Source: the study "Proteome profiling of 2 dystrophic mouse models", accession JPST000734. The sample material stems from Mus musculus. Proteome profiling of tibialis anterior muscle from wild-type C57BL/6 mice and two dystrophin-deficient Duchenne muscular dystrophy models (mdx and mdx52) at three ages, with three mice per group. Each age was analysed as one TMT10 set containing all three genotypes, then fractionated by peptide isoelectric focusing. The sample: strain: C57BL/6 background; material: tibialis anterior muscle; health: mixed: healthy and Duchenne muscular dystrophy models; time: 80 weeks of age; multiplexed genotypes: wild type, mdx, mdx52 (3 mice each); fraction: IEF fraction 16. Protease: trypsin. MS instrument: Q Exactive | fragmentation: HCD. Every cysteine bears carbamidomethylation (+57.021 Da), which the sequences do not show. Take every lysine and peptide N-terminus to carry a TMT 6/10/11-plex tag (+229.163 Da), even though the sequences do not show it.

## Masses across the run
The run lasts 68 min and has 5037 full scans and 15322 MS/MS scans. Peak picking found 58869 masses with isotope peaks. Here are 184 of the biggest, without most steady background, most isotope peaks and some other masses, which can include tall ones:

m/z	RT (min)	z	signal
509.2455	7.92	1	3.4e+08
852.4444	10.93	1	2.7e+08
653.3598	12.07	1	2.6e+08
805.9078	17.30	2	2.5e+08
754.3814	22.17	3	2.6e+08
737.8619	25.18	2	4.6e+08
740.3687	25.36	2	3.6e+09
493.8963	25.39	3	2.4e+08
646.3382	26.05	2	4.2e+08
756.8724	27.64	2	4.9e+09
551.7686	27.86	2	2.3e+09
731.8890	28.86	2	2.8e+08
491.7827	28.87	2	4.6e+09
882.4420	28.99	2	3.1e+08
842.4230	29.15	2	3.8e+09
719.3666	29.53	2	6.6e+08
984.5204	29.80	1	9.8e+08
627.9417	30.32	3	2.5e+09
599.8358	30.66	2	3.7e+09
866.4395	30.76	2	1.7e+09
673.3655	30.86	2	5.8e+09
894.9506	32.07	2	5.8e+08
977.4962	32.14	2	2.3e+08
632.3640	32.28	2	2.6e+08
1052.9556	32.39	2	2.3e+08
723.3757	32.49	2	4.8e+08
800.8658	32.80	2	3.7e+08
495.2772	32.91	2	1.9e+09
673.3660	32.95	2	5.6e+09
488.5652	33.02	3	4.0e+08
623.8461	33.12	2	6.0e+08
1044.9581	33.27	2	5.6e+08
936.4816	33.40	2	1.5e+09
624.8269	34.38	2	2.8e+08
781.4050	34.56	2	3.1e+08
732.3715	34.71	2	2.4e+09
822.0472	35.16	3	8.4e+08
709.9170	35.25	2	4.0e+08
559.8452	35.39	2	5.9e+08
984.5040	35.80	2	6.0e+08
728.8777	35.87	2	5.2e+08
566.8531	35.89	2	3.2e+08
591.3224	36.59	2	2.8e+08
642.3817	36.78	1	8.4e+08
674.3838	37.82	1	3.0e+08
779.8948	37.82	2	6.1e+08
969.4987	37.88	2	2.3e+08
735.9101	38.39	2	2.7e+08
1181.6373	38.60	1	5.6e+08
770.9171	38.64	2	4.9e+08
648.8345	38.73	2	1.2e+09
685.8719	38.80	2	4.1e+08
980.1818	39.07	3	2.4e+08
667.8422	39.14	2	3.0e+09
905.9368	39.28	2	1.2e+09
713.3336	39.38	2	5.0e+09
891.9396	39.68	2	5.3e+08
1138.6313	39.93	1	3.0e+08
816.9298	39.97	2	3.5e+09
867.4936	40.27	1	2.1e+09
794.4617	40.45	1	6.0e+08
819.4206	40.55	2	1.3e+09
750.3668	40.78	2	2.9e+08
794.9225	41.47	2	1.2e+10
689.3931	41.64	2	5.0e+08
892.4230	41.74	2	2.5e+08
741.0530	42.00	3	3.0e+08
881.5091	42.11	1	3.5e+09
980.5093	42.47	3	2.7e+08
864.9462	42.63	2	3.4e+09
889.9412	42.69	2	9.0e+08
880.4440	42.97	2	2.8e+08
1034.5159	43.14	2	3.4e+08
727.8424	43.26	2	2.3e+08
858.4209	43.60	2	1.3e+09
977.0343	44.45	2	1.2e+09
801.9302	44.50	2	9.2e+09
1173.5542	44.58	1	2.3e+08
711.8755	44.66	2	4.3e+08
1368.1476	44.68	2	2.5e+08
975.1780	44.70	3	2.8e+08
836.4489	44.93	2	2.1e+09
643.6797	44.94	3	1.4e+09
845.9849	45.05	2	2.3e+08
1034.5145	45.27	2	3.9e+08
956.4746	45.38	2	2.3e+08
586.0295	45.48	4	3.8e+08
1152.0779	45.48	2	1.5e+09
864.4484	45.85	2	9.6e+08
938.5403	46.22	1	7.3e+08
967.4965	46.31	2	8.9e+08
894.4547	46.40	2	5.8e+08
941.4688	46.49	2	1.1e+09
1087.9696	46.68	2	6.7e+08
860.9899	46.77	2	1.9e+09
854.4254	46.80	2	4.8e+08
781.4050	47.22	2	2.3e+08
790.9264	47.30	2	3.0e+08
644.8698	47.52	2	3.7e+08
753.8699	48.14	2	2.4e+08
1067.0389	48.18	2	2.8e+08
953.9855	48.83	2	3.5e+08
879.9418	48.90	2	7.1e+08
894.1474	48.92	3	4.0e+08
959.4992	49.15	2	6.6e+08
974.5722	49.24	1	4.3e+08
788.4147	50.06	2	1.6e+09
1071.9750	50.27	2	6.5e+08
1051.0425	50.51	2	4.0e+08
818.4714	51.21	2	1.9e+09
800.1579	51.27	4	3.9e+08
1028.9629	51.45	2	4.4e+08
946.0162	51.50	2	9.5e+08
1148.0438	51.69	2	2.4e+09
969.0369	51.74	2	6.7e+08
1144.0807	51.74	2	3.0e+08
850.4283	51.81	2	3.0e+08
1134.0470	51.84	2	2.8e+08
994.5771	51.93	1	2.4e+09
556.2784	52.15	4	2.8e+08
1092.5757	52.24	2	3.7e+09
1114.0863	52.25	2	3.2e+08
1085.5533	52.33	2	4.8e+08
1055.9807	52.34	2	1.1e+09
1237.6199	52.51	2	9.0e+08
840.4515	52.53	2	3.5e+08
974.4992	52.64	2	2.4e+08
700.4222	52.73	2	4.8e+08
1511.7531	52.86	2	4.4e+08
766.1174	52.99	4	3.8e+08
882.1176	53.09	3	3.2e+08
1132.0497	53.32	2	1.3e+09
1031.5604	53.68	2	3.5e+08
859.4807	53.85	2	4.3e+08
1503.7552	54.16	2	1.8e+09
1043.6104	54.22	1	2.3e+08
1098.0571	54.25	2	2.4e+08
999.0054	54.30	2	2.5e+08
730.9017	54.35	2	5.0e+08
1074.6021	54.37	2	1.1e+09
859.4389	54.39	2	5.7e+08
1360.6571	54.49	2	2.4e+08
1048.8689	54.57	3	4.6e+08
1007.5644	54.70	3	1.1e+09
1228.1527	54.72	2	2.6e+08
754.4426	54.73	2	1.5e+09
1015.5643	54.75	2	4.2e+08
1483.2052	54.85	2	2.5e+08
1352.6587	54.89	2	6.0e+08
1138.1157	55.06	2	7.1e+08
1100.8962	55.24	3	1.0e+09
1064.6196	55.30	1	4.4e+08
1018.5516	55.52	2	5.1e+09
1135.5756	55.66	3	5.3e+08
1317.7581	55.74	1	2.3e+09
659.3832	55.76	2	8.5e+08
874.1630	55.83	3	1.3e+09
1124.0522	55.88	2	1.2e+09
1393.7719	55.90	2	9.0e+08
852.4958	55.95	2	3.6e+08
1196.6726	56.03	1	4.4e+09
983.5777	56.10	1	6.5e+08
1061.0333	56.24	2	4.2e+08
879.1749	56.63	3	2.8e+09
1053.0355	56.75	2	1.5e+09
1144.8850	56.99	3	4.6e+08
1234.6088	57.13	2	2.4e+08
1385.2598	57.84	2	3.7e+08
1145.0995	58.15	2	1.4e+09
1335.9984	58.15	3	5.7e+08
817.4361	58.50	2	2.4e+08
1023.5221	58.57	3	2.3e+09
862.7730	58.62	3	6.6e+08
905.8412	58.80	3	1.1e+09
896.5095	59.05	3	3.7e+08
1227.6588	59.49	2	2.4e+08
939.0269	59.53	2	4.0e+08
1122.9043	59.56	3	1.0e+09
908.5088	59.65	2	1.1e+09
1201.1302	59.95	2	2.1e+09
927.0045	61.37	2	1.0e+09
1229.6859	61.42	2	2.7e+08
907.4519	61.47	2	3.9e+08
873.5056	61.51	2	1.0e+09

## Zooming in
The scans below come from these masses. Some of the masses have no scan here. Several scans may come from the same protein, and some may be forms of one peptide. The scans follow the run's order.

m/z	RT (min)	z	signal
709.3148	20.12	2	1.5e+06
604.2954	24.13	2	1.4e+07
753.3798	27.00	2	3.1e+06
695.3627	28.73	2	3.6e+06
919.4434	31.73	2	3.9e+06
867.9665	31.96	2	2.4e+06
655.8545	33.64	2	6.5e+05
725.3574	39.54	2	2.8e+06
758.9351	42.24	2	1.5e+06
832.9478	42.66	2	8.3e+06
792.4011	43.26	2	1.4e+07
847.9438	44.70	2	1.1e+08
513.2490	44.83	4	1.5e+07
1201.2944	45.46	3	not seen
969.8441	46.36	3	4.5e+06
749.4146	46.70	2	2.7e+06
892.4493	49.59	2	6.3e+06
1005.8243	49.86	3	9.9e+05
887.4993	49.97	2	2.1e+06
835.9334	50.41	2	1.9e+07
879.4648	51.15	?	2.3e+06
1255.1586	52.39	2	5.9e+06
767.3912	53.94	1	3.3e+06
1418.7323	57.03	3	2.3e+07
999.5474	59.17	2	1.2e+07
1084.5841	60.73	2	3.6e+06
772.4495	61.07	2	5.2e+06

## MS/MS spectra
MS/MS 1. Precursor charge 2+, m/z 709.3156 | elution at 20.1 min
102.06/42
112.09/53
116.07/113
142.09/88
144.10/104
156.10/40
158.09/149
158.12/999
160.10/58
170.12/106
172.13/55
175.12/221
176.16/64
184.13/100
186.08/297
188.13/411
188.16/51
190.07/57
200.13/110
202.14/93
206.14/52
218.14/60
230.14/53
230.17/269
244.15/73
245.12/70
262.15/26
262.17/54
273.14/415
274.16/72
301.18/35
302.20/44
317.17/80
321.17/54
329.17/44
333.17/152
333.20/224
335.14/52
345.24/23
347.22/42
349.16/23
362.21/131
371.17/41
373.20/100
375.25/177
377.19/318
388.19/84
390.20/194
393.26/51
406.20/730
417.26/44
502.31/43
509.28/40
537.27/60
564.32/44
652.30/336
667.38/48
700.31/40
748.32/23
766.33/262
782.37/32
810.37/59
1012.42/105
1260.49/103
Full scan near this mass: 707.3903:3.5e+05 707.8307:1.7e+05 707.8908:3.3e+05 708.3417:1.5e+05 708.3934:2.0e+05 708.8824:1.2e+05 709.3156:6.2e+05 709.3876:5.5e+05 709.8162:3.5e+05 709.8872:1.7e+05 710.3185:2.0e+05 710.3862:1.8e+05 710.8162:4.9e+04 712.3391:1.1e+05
Proposed sequence: CFDGTSDGSSR, 99%
Protein: Cartilage intermediate layer protein 1 (Cilp, Q66K08)
Annotation:
mz,ion
112.09,immonium R-NH3
158.09,y1-NH3
175.12,y1
230.17,whole tag
245.12,y2-NH3
262.15,y2
362.21,a1
388.19,y4-H2O
390.20,b1
406.20,y4
509.28,a2
537.27,b2
652.30,b3
700.31,prec-H2O++
748.32,y8-H2O
766.33,y8
782.37,a5
810.37,b5
1012.42,b7

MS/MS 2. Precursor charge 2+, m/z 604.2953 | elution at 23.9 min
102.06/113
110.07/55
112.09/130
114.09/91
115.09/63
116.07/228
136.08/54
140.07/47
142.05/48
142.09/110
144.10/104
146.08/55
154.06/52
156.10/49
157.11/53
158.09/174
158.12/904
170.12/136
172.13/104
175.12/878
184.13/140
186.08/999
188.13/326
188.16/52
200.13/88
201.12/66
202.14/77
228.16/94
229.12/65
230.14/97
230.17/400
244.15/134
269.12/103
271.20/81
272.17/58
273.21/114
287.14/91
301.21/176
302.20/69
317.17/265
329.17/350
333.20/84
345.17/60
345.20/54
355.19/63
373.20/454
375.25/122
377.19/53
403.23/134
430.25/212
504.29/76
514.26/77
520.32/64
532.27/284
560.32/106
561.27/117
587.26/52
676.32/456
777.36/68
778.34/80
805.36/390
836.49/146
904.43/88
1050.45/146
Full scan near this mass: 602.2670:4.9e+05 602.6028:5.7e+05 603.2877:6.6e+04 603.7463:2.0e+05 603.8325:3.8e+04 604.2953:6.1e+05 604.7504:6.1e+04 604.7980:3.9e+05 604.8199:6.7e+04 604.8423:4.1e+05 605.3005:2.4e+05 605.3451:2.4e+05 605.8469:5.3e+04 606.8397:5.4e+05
Proposed sequence: AEMDEVER, 99%
Protein: Protein diaphanous homolog 1 (Diaph1, O08808)
Annotation:
mz,ion
102.06,immonium E
112.09,immonium R-NH3
157.11,y1-H2O
158.09,y1-NH3
175.12,y1
230.17,whole tag
273.21,a1
287.14,y2-NH3
301.21,b1
403.23,y3
430.25,b2
514.26,y4-H2O
532.27,y4
676.32,b4
777.36,a5
778.34,y6
805.36,b5
904.43,b6

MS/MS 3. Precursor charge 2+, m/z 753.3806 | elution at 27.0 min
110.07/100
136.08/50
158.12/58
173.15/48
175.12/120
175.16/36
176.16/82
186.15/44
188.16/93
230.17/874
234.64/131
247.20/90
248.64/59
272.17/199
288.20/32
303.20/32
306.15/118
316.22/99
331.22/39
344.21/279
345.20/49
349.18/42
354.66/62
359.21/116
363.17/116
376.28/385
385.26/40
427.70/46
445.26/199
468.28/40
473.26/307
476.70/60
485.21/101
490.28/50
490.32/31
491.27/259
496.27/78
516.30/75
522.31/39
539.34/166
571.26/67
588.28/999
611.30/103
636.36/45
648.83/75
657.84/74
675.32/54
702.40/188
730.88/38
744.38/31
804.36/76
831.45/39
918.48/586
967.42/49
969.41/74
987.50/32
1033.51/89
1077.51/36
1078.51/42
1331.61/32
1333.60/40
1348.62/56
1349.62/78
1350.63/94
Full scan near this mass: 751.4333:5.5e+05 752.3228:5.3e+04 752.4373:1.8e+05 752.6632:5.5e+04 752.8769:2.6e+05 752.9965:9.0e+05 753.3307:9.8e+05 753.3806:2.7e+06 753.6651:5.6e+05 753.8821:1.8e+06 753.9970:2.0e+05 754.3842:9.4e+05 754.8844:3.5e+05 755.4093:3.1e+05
Proposed sequence: NEDSEYYK, 99%
Protein: Calsequestrin-2 (Casq2, O09161)
Annotation:
mz,ion
136.08,immonium Y
230.17,whole tag
316.22,a1
344.21,b1
376.28,y1
445.26,a2
473.26,b2
522.31,y2-NH3
539.34,y2
571.26,b3-NH3
588.28,b3
675.32,b4
702.40,y3
744.38,prec-H2O++
804.36,b5
831.45,y4
918.48,y5
967.42,b6
1033.51,y6

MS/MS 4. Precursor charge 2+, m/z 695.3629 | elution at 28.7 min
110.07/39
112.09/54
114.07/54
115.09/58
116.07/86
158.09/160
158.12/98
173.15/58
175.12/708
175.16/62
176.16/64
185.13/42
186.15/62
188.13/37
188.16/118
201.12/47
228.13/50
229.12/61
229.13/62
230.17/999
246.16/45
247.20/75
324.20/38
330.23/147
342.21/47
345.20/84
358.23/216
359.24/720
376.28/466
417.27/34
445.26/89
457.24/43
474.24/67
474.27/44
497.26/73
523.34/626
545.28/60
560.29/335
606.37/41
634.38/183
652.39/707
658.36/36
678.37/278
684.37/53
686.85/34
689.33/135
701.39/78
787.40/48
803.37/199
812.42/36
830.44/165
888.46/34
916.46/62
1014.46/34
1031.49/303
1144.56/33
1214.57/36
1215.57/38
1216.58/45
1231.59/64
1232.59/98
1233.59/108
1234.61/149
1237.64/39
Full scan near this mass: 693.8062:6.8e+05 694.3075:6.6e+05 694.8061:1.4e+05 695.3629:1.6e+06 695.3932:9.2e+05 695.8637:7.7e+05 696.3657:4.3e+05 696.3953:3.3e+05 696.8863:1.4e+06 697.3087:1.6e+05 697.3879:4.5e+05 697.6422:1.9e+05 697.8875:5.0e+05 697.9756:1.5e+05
Proposed sequence: QSDENLDLAR, 99%
Protein: Lon protease homolog, mitochondrial (Lonp1, Q8CGK3)
Annotation:
mz,ion
112.09,immonium R-NH3
158.09,y1-NH3
175.12,y1
185.13,internal LA
201.12,internal LD-CO
228.13,internal NL
229.12,internal LD
229.13,y2-NH3
230.17,whole tag
246.16,y2
330.23,a1
342.21,y3-NH3
358.23,b1
359.24,y3
417.27,a2
445.26,b2
457.24,y4-NH3
474.27,y4
560.29,b3
684.37,y6-NH3
686.85,prec-NH3++
689.33,b4
701.39,y6
803.37,b5
812.42,y7-H2O
830.44,y7
916.46,b6
1014.46,b7-NH3
1031.49,b7
1144.56,b8

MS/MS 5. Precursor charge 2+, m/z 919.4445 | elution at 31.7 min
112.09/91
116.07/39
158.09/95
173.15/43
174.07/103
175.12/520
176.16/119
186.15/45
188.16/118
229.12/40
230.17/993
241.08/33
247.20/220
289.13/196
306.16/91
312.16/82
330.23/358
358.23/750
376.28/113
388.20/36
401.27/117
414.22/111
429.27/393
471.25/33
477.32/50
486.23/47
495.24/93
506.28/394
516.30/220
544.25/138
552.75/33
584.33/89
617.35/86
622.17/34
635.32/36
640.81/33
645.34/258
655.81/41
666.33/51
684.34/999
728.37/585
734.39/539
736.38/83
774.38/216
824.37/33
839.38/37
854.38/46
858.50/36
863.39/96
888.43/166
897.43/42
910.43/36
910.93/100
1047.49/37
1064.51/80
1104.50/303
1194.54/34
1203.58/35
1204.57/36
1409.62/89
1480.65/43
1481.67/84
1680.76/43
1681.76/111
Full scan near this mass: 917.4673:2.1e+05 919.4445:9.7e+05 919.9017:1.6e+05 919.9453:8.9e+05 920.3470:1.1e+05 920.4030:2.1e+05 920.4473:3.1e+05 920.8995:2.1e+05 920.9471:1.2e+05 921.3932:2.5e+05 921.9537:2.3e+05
Proposed sequence: QASEENTDVETVMR, 99%
Protein: Supervillin (Svil, Q8K4L3)
Annotation:
mz,ion
112.09,immonium R-NH3
158.09,y1-NH3
175.12,y1
229.12,internal VE
230.17,whole tag
289.13,y2-NH3
306.16,y2
330.23,a1
358.23,b1
388.20,y3-NH3
401.27,a2
429.27,b2
506.28,y4
516.30,b3
617.35,a4
635.32,y5
645.34,b4
734.39,y6
774.38,b5
888.43,b6
910.43,prec-H2O++
910.93,prec-NH3++
1064.51,y9
1104.50,b8
1203.58,b9
1204.57,b9 isotope
1409.62,y12
1480.65,y13

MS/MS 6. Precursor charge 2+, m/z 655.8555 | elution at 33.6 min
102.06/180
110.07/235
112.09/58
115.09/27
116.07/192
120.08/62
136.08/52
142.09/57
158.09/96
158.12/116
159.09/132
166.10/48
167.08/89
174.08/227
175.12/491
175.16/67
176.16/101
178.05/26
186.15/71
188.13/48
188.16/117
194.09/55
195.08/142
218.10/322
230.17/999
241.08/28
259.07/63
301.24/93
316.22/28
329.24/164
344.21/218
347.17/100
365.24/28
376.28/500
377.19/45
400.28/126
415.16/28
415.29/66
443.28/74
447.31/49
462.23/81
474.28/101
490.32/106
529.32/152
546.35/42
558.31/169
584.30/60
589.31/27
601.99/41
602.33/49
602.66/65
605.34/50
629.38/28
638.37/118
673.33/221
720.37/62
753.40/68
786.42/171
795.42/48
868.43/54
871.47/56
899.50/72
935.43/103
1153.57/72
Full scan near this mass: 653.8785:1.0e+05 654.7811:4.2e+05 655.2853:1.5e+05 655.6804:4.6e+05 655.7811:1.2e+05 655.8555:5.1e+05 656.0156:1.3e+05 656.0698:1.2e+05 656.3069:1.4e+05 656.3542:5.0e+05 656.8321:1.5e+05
Proposed sequence: NVDDFDK, 98%
Protein: Coiled-coil domain-containing protein 141 (Ccdc141, E9Q8Q6)
Annotation:
mz,ion
120.08,immonium F
230.17,whole tag
316.22,a1
344.21,b1
376.28,y1
415.29,a2
443.28,b2
558.31,b3
638.37,y3
673.33,b4
753.40,y4
868.43,y5
935.43,b6

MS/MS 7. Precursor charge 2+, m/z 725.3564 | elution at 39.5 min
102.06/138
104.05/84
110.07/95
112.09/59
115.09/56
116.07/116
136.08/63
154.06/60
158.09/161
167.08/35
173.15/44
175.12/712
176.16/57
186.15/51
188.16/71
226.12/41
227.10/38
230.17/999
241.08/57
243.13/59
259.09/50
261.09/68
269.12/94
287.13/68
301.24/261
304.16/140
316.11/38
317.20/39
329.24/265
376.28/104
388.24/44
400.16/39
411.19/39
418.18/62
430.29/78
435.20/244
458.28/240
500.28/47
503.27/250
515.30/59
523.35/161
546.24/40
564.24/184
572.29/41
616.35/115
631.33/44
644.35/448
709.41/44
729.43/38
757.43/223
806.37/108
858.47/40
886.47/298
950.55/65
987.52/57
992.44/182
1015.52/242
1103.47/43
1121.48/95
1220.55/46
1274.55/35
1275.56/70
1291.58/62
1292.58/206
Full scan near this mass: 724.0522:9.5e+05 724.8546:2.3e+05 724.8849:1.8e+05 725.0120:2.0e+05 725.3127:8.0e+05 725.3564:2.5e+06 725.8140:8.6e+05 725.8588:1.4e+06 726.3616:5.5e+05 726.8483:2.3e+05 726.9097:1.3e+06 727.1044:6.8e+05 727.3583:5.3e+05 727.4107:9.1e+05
Proposed sequence: VEGELEEMER, 99%
Protein: Myosin-10 (Myh10, Q61879)
Annotation:
mz,ion
102.06,immonium E
104.05,immonium M
112.09,immonium R-NH3
158.09,y1-NH3
175.12,y1
230.17,whole tag
241.08,internal EE-H2O
243.13,internal EL
259.09,internal EE
261.09,internal EM
287.13,y2-NH3
301.24,a1
304.16,y2
316.11,internal EGE
329.24,b1
418.18,y3-NH3
430.29,a2
435.20,y3
458.28,b2
515.30,b3
546.24,y4-H2O
564.24,y4
616.35,a4
644.35,b4
729.43,a5
757.43,b5
806.37,y6
858.47,a6
886.47,b6
987.52,a7
992.44,y8
1015.52,b7
1103.47,y9-H2O
1121.48,y9

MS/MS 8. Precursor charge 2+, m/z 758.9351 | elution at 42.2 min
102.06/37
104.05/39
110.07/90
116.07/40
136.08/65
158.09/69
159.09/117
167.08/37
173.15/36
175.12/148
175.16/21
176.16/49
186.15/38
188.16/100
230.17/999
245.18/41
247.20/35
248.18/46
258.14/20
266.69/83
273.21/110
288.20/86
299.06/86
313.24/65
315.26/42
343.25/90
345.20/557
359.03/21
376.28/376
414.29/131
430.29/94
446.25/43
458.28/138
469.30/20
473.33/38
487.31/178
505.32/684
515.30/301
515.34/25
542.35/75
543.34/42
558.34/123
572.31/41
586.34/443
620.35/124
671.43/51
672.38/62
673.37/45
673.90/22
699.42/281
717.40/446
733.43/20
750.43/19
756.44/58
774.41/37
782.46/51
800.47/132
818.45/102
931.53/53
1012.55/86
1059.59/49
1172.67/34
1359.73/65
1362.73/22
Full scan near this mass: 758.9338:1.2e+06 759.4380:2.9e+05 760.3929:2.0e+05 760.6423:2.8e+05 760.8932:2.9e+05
Proposed sequence: DLGALTPDEK, 99%
Protein: Putative ATP-dependent RNA helicase DHX57 (Dhx57, Q6P5D3)
Annotation:
mz,ion
102.06,immonium E
230.17,whole tag
345.20,b1
376.28,y1
430.29,a2
458.28,b2
487.31,a3
505.32,y2
515.30,b3
558.34,a4
586.34,b4
620.35,y3
671.43,a5
699.42,b5
717.40,y4
750.43,prec-NH3++
782.46,b6-H2O
800.47,b6
818.45,y5
931.53,y6
1012.55,b8
1059.59,y8
1172.67,y9

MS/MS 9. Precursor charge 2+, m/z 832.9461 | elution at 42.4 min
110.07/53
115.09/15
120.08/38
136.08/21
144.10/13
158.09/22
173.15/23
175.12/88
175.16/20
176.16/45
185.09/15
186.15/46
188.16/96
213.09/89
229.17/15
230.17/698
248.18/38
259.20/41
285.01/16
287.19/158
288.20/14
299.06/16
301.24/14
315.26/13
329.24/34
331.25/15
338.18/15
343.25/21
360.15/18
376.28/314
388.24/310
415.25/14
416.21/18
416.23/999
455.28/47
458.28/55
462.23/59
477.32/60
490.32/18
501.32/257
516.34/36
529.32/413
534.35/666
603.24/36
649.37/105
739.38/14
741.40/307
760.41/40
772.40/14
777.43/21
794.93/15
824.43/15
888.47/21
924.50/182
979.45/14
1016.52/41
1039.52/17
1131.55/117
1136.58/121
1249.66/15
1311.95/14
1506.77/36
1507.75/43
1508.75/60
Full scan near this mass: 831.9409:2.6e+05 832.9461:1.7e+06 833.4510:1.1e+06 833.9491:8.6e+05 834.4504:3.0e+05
Proposed sequence: GELPDFQDGTK, 99%
Protein: AH receptor-interacting protein (Aip, O08915)
Annotation:
mz,ion
120.08,immonium F
185.09,internal PD-CO
213.09,internal PD
230.17,whole tag
259.20,a1
287.19,b1
360.15,internal PDF
376.28,y1
388.24,a2
416.23,b2
477.32,y2
501.32,a3
516.34,y3-H2O
529.32,b3
534.35,y3
603.24,internal PDFQD
649.37,y4
741.40,b5
760.41,y5-NH3
777.43,y5
824.43,prec-NH3++
888.47,b6
924.50,y6
1016.52,b7
1039.52,y7
1131.55,b8
1136.58,y8
1249.66,y9

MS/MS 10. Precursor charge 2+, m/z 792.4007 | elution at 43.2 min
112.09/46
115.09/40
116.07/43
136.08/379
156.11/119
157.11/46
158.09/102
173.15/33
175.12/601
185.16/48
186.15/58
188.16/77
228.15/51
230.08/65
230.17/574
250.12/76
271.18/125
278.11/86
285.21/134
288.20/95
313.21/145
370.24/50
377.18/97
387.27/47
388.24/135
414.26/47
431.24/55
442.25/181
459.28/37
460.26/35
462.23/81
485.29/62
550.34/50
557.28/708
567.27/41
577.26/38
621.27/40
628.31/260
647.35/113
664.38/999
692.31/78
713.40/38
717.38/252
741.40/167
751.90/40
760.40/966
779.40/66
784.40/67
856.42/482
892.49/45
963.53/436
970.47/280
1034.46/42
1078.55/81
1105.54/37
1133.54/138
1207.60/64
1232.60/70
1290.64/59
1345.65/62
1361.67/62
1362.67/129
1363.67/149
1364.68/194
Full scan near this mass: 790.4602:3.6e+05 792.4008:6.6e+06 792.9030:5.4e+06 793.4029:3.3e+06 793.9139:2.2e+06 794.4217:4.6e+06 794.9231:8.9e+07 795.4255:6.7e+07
Proposed sequence: M[Oxidation]EDALDNYVIR, 99%
Protein: Propionyl-CoA carboxylase alpha chain, mitochondrial (Pcca, Q91ZA3)
Annotation:
mz,ion
112.09,immonium R-NH3
136.08,immonium Y
157.11,y1-H2O
158.09,y1-NH3
175.12,y1
230.17,whole tag
271.18,y2-NH3
288.20,y2
370.24,y3-NH3
377.18,internal NYV
387.27,y3
442.25,b2-CH4SO
550.34,y4
557.28,b3-CH4SO
621.27,b3
628.31,b4-CH4SO
647.35,y5-NH3
664.38,y5
692.31,b4
741.40,b5-CH4SO
760.40,prec-CH4SO++
779.40,y6
856.42,b6-CH4SO
892.49,y7
963.53,y8
970.47,b7-CH4SO
1034.46,b7
1078.55,y9
1133.54,b8-CH4SO
1207.60,y10
1232.60,b9-CH4SO

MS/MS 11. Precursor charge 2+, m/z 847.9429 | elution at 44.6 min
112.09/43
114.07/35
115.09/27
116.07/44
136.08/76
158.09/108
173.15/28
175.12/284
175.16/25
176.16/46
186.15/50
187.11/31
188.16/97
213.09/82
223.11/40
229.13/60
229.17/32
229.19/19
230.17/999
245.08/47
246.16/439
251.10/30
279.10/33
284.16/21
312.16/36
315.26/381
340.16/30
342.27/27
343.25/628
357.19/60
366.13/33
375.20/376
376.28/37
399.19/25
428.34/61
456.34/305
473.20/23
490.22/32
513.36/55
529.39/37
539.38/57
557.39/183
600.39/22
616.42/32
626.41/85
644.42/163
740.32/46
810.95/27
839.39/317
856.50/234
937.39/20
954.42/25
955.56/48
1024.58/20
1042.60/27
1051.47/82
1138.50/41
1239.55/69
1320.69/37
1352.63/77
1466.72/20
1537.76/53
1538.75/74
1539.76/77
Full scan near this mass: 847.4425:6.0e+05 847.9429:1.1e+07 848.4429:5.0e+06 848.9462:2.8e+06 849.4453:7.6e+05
Proposed sequence: LLTSPDVSYDEAR, 99%
Protein: Spectrin beta chain, erythrocytic (Sptb, P15508)
Annotation:
mz,ion
112.09,immonium R-NH3
136.08,immonium Y
158.09,y1-NH3
175.12,y1
187.11,internal VS
213.09,internal PD
223.11,internal SY-CO
229.13,y2-NH3
230.17,whole tag
245.08,internal DE
246.16,y2
251.10,internal SY
279.10,internal YD
312.16,internal PDV
315.26,a1
343.25,b1
357.19,y3-H2O
366.13,internal SYD
375.20,y3
399.19,internal SPDV
428.34,a2
456.34,b2
473.20,y4-NH3
490.22,y4
529.39,a3
539.38,b3-H2O
557.39,b3
616.42,a4
626.41,b4-H2O
644.42,b4
740.32,y6
839.39,y7
856.50,b6
937.39,y8-NH3
954.42,y8
955.56,b7
1024.58,b8-H2O
1042.60,b8
1051.47,y9
1138.50,y10
1239.55,y11
1320.69,b10
1352.63,y12

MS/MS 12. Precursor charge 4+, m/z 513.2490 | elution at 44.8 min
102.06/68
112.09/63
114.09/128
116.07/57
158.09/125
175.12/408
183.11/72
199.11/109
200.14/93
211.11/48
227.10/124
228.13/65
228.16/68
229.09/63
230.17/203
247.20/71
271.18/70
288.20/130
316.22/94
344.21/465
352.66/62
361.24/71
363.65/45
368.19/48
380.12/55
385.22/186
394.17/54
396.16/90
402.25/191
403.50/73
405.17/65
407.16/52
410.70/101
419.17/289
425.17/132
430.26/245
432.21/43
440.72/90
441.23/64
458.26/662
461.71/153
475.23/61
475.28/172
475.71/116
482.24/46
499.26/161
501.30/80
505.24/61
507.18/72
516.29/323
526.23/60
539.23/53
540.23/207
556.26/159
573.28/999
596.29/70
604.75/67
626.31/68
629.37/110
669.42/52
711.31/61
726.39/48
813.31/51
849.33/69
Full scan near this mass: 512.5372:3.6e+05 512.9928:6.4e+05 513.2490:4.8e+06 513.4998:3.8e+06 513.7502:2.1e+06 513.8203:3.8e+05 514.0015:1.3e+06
Proposed sequence: NNDPELEEVNLNNIR with a calcium ion in place of two protons (+37.947 Da); the site is not settled, 90%
Protein: Tropomodulin-1 (Tmod1, P49813)
Annotation:
mz,ion
102.06,immonium E
112.09,immonium R-NH3
158.09,y1-NH3
175.12,y1
199.11,internal PE-CO
200.14,internal NL-CO
227.10,internal PE
228.13,internal NL
229.09,internal NN
230.17,whole tag
271.18,y2-NH3
288.20,y2
316.22,a1
344.21,b1
385.22,y3-NH3
402.25,y3
430.26,a2
441.23,b2-NH3
458.26,b2
499.26,y4-NH3
505.24,y8++
516.29,y4
556.26,b3-NH3
573.28,b3
626.31,y10++
629.37,y5
726.39,y6-NH3

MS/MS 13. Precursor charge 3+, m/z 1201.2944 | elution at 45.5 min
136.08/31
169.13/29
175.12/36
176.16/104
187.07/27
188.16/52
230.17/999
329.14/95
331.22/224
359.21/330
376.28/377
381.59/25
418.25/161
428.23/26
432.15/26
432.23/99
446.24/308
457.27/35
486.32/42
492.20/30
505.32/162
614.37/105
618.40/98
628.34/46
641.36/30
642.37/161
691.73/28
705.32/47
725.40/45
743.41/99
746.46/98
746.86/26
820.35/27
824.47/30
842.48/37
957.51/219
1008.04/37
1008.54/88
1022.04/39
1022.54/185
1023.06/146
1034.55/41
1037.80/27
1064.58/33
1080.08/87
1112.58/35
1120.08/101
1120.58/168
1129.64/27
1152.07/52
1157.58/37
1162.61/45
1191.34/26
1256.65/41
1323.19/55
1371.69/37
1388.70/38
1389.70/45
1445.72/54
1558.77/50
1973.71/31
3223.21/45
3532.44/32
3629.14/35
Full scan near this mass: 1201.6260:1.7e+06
Proposed sequence: ESPVTVDAEVADDKQLGPEGACQQLEK at M+1, 95%
Protein: TP53-binding protein 1 (Tp53bp1, P70399)
Annotation:
mz,ion
187.07,internal DA
230.17,whole tag
331.22,a1
359.21,b1
376.28,y1
418.25,a2
428.23,b2-H2O
446.24,b2
486.32,internal KQ
505.32,y2
614.37,a4
618.40,y3
642.37,b4
725.40,b5-H2O
743.41,b5
746.46,y4
824.47,b6-H2O
842.48,b6
957.51,b7
1022.04,b15++
1022.54,b15++ isotope
1034.55,y6
1080.08,y15++
1157.58,b9
1162.61,y8
1256.65,b10
1371.69,y10-NH3
1388.70,y10
1389.70,y10 isotope
1445.72,y11

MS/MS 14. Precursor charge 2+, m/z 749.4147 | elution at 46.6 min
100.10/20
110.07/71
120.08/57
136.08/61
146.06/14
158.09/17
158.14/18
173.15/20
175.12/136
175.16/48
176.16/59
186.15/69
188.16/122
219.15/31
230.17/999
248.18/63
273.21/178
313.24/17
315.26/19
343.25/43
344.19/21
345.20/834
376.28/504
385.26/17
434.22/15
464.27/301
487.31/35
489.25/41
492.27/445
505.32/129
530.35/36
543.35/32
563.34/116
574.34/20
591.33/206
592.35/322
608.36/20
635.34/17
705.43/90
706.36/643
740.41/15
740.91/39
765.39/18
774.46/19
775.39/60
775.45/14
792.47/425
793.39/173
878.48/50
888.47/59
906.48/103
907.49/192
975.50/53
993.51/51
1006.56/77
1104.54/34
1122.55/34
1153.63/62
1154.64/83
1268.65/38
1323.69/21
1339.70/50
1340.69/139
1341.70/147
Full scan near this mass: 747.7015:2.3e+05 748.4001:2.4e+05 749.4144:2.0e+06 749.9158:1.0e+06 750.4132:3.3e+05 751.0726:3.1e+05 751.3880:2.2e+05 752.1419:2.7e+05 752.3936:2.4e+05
Proposed sequence: DFVDSLSEK, 99%
Protein: Collagen alpha-1(XXVIII) chain (Col28a1, Q2UY11)
Annotation:
mz,ion
120.08,immonium F
230.17,whole tag
345.20,b1
376.28,y1
464.27,a2
487.31,y2-H2O
492.27,b2
505.32,y2
563.34,a3
574.34,y3-H2O
591.33,b3
592.35,y3
705.43,y4
706.36,b4
740.41,prec-H2O++
765.39,a5
774.46,y5-H2O
775.39,b5-H2O
775.45,y5-NH3
792.47,y5
793.39,b5
878.48,a6
888.47,b6-H2O
906.48,b6
907.49,y6
975.50,b7-H2O
993.51,b7
1006.56,y7
1104.54,b8-H2O
1122.55,b8
1153.63,y8
1154.64,y8 isotope

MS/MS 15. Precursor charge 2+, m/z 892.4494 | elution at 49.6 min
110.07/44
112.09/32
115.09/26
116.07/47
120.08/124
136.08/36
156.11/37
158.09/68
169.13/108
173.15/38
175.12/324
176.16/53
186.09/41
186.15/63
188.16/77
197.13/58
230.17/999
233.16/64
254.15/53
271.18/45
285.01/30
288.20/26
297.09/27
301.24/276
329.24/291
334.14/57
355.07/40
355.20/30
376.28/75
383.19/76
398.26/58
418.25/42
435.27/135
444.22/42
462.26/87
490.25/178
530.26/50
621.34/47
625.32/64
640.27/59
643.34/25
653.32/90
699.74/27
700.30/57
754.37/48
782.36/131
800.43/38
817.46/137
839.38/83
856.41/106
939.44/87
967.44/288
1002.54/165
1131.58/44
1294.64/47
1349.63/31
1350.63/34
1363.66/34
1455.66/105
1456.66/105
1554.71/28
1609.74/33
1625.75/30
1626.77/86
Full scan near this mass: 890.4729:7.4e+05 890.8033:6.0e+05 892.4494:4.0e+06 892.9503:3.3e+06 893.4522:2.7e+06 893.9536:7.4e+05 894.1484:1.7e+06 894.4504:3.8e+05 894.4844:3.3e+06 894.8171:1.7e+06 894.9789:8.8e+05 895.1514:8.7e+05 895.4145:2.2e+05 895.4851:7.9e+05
Proposed sequence: not identified

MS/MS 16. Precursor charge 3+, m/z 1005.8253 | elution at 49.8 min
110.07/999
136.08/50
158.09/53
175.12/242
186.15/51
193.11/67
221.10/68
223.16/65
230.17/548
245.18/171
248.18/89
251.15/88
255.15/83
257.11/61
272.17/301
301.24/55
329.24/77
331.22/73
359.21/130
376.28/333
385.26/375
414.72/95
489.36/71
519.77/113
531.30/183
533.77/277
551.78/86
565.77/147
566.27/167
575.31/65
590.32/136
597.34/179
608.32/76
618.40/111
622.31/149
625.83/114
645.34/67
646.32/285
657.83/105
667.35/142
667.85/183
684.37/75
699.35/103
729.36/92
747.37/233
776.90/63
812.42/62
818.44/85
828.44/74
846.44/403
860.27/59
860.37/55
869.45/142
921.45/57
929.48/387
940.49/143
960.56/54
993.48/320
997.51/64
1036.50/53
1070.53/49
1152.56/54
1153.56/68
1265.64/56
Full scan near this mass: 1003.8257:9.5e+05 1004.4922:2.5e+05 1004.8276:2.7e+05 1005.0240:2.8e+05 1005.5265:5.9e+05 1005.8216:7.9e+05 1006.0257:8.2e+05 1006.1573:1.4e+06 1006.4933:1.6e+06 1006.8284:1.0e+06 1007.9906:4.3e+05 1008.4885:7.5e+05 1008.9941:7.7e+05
Proposed sequence: VSDDTVM[Oxidation]HLATAEALM[Oxidation]EAGQSPDLPR, 99%
Protein: ADP-ribosylhydrolase ARH1 (Adprh, P54923)
Annotation:
mz,ion
110.07,immonium H
158.09,y1-NH3
175.12,y1
223.16,internal HL-CO
230.17,whole tag
251.15,internal HL
255.15,y2-NH3
272.17,y2
301.24,a1
329.24,b1
385.26,y3
531.30,b3
565.77,b8++
566.27,b8++ isotope
597.34,y5
622.31,b9++
646.32,b4
657.83,b10++
684.37,y6
699.35,b11-H2O++
729.36,b5-H2O
747.37,b5
812.42,y7
818.44,a6
828.44,b6-H2O
846.44,b6
869.45,y8
929.48,b7-CH4SO
940.49,y9
993.48,b7
1152.56,y11-CH4SO
1153.56,y11-CH4SO isotope
1265.64,y12-CH4SO

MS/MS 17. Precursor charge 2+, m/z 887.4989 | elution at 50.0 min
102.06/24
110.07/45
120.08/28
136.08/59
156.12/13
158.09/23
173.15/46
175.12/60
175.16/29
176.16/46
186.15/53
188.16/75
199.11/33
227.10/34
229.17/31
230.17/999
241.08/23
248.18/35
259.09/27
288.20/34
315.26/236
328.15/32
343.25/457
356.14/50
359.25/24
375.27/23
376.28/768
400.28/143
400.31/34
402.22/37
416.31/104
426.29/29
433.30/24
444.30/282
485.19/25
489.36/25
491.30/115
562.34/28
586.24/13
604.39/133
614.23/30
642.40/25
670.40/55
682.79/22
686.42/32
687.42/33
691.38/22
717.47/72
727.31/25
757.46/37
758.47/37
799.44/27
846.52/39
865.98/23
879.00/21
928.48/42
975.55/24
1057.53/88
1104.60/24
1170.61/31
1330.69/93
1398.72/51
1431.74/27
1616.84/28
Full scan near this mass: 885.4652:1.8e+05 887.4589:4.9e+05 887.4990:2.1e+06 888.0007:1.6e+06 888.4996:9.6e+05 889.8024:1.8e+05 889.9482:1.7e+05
Proposed sequence: LTPEEEEILN[Deamidated]K, 99%
Protein: Small ribosomal subunit protein eS8 (Rps8, P62242)
Annotation:
mz,ion
102.06,immonium E
199.11,internal TP
227.10,internal PE
230.17,whole tag
241.08,internal EE-H2O
259.09,internal EE
315.26,a1
328.15,internal TPE
343.25,b1
356.14,internal PEE
359.25,y1-NH3
376.28,y1
416.31,a2
426.29,b2-H2O
444.30,b2
485.19,internal PEEE
491.30,y2
604.39,y3
614.23,internal PEEEE
642.40,a4
670.40,b4
717.47,y4
727.31,internal PEEEEI
799.44,b5
846.52,y5
928.48,b6
975.55,y6
1057.53,b7
1104.60,y7
1170.61,b8
1330.69,y9
1398.72,b10
1431.74,y10

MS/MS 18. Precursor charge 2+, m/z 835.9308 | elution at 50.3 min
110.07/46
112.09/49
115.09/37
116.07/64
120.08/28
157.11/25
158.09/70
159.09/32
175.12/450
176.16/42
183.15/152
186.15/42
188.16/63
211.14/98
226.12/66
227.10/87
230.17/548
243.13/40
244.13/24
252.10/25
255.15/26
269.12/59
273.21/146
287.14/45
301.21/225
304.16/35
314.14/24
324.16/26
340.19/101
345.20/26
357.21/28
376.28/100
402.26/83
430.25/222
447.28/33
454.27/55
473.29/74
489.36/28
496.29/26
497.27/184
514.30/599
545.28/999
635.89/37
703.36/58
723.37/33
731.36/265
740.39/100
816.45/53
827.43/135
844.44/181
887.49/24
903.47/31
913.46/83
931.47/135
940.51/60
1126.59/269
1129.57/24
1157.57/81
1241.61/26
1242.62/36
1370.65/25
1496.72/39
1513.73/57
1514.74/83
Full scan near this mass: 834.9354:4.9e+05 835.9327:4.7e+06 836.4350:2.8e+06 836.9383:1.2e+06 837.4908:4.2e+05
Proposed sequence: AEDWLSPEPLER, 99%
Protein: Supervillin (Svil, Q8K4L3)
Annotation:
mz,ion
112.09,immonium R-NH3
157.11,y1-H2O
158.09,y1-NH3
159.09,immonium W
175.12,y1
183.15,internal PL-CO
211.14,internal PL
227.10,internal PE
230.17,whole tag
243.13,internal LE
273.21,a1
287.14,y2-NH3
301.21,b1
304.16,y2
314.14,internal SPE
324.16,internal PEP
340.19,internal EPL
402.26,a2
430.25,b2
496.29,y4-H2O
497.27,y4-NH3
514.30,y4
545.28,b3
703.36,a4
723.37,y6-NH3
731.36,b4
740.39,y6
816.45,a5
827.43,y7
844.44,b5
903.47,a6
913.46,b6-H2O
931.47,b6
940.51,y8
1126.59,y9
1129.57,a8
1157.57,b8
1241.61,y10
1242.62,y10 isotope
1370.65,y11

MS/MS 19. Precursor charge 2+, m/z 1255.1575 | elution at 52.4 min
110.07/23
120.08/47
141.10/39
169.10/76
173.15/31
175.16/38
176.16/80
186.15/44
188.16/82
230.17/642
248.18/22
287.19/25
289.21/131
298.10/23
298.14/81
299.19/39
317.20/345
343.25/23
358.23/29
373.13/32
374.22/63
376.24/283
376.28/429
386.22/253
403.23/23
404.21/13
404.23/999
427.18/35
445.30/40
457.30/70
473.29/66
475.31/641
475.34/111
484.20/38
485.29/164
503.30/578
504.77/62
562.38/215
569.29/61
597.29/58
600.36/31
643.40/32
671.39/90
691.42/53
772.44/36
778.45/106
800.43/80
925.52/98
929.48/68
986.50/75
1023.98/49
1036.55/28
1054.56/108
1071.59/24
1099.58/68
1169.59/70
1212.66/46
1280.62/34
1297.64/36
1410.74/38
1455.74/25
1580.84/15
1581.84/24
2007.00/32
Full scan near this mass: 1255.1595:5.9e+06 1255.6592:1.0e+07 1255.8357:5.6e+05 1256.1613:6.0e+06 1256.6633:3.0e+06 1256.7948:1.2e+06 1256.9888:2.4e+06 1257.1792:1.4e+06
Proposed sequence: SSVPAEEGLIQDEFSESVK, 99%
Protein: Leucyl-cystinyl aminopeptidase (Lnpep, Q8C129)
Annotation:
mz,ion
120.08,immonium F
141.10,internal PA-CO
169.10,internal PA
230.17,whole tag
289.21,a1
298.14,internal PAE
317.20,b1
373.13,internal QDE
376.24,a2
376.28,y1
386.22,b2-H2O
404.23,b2
427.18,internal PAEE
475.31,a3
475.34,y2
484.20,internal PAEEG
485.29,b3-H2O
503.30,b3
562.38,y3
597.29,internal PAEEGL
600.36,b4
643.40,a5
671.39,b5
691.42,y4
772.44,a6
778.45,y5
800.43,b6
925.52,y6
929.48,b7
986.50,b8
1036.55,y7-H2O
1054.56,y7
1071.59,a9
1099.58,b9
1169.59,y8
1212.66,b10
1280.62,y9-NH3
1297.64,y9
1410.74,y10
1455.74,b12
1580.84,y12
1581.84,y12 isotope
2007.00,y16

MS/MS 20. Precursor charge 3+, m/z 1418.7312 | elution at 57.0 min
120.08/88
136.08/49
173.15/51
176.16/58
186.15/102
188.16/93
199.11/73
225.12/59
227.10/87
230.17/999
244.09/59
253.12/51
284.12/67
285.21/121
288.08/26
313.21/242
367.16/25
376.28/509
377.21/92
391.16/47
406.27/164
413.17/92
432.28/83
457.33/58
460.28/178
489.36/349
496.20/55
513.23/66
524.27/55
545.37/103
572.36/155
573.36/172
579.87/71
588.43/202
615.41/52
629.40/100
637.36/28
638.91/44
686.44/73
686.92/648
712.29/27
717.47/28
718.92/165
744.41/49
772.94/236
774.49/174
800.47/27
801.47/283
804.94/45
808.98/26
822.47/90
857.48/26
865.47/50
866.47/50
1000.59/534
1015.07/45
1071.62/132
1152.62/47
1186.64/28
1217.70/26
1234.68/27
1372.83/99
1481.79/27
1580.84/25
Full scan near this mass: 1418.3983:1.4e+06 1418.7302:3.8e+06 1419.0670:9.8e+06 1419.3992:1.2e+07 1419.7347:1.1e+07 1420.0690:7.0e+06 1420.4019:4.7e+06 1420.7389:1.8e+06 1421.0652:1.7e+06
Proposed sequence: M[Oxidation]FILDKVEGDTCSLNEFSITGSTYAPIGEVQ[Deamidated]K, 85%; else something unlisted, 15%
Protein: Sarcoplasmic/endoplasmic reticulum calcium ATPase 2 (Atp2a2, O55143)
Annotation:
mz,ion
120.08,immonium F
136.08,immonium Y
230.17,whole tag
376.28,y1
377.21,b1
391.16,internal NEF
460.28,b2-CH4SO
524.27,b2
572.36,internal DKV
573.36,b3-CH4SO
637.36,b3
686.44,b4-CH4SO
801.47,b5-CH4SO
865.47,b5
866.47,b5 isotope
1000.59,y7
1071.62,y8
1234.68,y9
1580.84,y13

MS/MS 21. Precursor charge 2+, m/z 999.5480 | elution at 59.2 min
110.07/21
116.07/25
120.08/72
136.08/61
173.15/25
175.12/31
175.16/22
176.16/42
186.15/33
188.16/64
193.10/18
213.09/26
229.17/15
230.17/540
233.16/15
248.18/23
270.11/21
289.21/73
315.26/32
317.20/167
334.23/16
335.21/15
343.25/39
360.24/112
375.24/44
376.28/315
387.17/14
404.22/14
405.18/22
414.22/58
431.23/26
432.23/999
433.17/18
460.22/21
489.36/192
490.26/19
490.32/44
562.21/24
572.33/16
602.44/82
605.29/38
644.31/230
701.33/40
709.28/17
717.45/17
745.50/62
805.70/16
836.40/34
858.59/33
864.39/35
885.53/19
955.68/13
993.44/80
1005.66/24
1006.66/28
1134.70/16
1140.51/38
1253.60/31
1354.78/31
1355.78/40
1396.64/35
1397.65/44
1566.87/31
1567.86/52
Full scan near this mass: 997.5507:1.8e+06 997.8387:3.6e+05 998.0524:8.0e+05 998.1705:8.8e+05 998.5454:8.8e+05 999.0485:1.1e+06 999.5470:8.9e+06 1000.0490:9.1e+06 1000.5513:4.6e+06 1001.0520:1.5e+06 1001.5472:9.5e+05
Proposed sequence: SDPDGYEFLE[Methyl]ILK, 90%
Protein: Calsequestrin-2 (Casq2, O09161)
Annotation:
mz,ion
120.08,immonium F
136.08,immonium Y
213.09,internal DP
230.17,whole tag
270.11,internal PDG
289.21,a1
317.20,b1
376.28,y1
404.22,internal FLE[Methyl]
414.22,b2-H2O
432.23,b2
433.17,internal PDGY
489.36,y2
562.21,internal PDGYE
602.44,y3
644.31,b4
701.33,b5
709.28,internal PDGYEF
745.50,y4
836.40,a6
858.59,y5
864.39,b6
993.44,b7
1005.66,y6
1006.66,y6 isotope
1134.70,y7
1140.51,b8
1253.60,b9
1354.78,y9
1355.78,y9 isotope
1396.64,b10
1397.65,b10 isotope
1566.87,y11
1567.86,y11 isotope

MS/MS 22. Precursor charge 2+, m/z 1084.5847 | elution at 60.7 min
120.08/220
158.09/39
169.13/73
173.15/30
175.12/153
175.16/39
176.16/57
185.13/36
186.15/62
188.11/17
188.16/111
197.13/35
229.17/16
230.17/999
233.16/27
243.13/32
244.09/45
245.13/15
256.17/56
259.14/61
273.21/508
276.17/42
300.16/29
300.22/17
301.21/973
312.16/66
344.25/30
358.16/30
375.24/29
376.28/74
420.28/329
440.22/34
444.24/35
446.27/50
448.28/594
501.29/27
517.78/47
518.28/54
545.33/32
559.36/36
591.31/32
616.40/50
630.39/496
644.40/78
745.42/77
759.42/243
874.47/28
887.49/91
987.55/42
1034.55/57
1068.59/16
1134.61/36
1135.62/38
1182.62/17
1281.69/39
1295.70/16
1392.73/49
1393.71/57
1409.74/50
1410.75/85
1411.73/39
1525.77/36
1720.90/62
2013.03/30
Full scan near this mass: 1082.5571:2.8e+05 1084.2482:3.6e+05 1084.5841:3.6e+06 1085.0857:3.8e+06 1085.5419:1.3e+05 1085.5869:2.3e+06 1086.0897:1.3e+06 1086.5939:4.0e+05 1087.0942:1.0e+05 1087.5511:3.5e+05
Proposed sequence: AFPVDQFFLEDALAVTR, 99%
Protein: Putative ATP-dependent RNA helicase DHX57 (Dhx57, Q6P5D3)
Annotation:
mz,ion
120.08,immonium F
158.09,y1-NH3
169.13,internal PV-CO
175.12,y1
185.13,internal AL
197.13,internal PV
230.17,whole tag
243.13,internal LE
244.09,internal DQ
245.13,internal FP
256.17,internal ALA
259.14,y2-NH3
273.21,a1
276.17,y2
300.16,internal DAL
301.21,b1
312.16,internal PVD
358.16,internal LED
375.24,y3
420.28,a2
440.22,internal PVDQ
446.27,y4
448.28,b2
545.33,b3
559.36,y5
616.40,a4
630.39,y6
644.40,b4
745.42,y7
759.42,b5
874.47,y8
887.49,b6
987.55,y9
1034.55,b7
1134.61,y10
1135.62,y10 isotope
1281.69,y11
1409.74,y12
1410.75,y12 isotope
1720.90,y15

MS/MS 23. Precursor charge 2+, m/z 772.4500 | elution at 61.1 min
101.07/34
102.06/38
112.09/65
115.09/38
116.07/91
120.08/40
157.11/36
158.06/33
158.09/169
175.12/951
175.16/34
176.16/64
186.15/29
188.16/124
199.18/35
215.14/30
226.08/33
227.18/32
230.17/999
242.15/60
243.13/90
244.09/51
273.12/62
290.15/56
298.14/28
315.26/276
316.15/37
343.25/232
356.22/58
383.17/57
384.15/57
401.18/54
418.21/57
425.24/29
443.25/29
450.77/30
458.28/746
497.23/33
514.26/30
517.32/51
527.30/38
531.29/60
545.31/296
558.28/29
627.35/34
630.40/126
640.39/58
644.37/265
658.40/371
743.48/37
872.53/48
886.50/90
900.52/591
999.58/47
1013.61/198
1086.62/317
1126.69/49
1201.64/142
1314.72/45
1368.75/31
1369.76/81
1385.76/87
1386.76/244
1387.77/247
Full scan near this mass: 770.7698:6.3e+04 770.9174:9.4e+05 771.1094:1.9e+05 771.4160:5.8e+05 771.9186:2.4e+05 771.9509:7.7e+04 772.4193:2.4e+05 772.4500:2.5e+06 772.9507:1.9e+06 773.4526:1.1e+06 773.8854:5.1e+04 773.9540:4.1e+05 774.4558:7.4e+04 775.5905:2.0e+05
Proposed sequence: IDSLLELLQDR, 99%
Protein: Coiled-coil domain-containing protein 141 (Ccdc141, E9Q8Q6)
Annotation:
mz,ion
101.07,immonium Q
102.06,immonium E
112.09,immonium R-NH3
157.11,y1-H2O
158.09,y1-NH3
175.12,y1
199.18,internal LL-CO
215.14,internal LE-CO
227.18,internal LL
230.17,whole tag
242.15,internal LQ
243.13,internal LE
244.09,internal QD
273.12,y2-NH3
290.15,y2
298.14,internal DSL-H2O
315.26,a1
316.15,internal DSL
343.25,b1
356.22,internal LLE
401.18,y3-NH3
418.21,y3
443.25,internal SLLE
458.28,b2
514.26,y4-NH3
517.32,a3
527.30,b3-H2O
531.29,y4
545.31,b3
627.35,y5-NH3
630.40,a4
640.39,b4-H2O
644.37,y5
658.40,b4
872.53,a6
886.50,y7
900.52,b6
999.58,y8
1013.61,b7
1086.62,y9
1126.69,b8
1201.64,y10

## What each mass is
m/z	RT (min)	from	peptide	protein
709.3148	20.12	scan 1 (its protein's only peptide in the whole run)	CFDGTSDGSSR	Cilp (rests on one peptide)
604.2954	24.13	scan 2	AEMDEVER	Diaph1
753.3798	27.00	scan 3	NEDSEYYK	Casq2
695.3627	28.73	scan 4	QSDENLDLAR	Lonp1
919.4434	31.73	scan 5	QASEENTDVETVMR	Svil
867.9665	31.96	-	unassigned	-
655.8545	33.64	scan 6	NVDDFDK	Ccdc141
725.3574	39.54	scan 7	VEGELEEMER	Myh10
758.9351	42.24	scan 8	DLGALTPDEK	Dhx57
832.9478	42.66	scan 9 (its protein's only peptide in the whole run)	GELPDFQDGTK	Aip (rests on one peptide)
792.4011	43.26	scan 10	M[Oxidation]EDALDNYVIR	Pcca
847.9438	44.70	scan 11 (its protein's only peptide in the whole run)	LLTSPDVSYDEAR	Sptb (rests on one peptide)
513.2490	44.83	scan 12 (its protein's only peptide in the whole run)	NNDPELEEVNLNNIR with a calcium ion in place of two protons (+37.947 Da); the site is not settled	Tmod1 (rests on one peptide)
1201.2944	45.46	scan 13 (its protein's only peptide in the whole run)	ESPVTVDAEVADDKQLGPEGACQQLEK at M+1	Tp53bp1 (rests on one peptide)
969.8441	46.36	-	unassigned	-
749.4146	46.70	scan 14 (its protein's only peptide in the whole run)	DFVDSLSEK	Col28a1 (rests on one peptide)
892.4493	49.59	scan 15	unassigned	-
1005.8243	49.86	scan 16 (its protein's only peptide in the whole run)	VSDDTVM[Oxidation]HLATAEALM[Oxidation]EAGQSPDLPR	Adprh (rests on one peptide)
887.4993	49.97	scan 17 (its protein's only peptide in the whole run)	LTPEEEEILN[Deamidated]K	Rps8 (rests on one peptide)
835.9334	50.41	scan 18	AEDWLSPEPLER	Svil
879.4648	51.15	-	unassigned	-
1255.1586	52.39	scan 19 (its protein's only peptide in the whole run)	SSVPAEEGLIQDEFSESVK	Lnpep (rests on one peptide)
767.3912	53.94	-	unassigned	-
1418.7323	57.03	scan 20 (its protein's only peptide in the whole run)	M[Oxidation]FILDKVEGDTCSLNEFSITGSTYAPIGEVQ[Deamidated]K	Atp2a2 (rests on one peptide)
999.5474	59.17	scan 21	SDPDGYEFLE[Methyl]ILK	Casq2
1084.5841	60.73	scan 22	AFPVDQFFLEDALAVTR	Dhx57
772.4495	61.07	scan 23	IDSLLELLQDR	Ccdc141

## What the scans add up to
- Scans 3 and 21: 2 peptides of Calsequestrin-2 (Casq2, O09161). These scans cover residues 173-180 and 277-289 of its 415 residues.
- Scans 5 and 18: 2 peptides of Supervillin (Svil, Q8K4L3). These scans cover residues 407-418 and 995-1008 of its 2170 residues.
- Scans 6 and 23: 2 peptides of Coiled-coil domain-containing protein 141 (Ccdc141, E9Q8Q6). These scans cover residues 220-230 and 993-999 of its 1531 residues.
- Scans 8 and 22: 2 peptides of Putative ATP-dependent RNA helicase DHX57 (Dhx57, Q6P5D3). These scans cover residues 725-741 and 1044-1053 of its 1388 residues.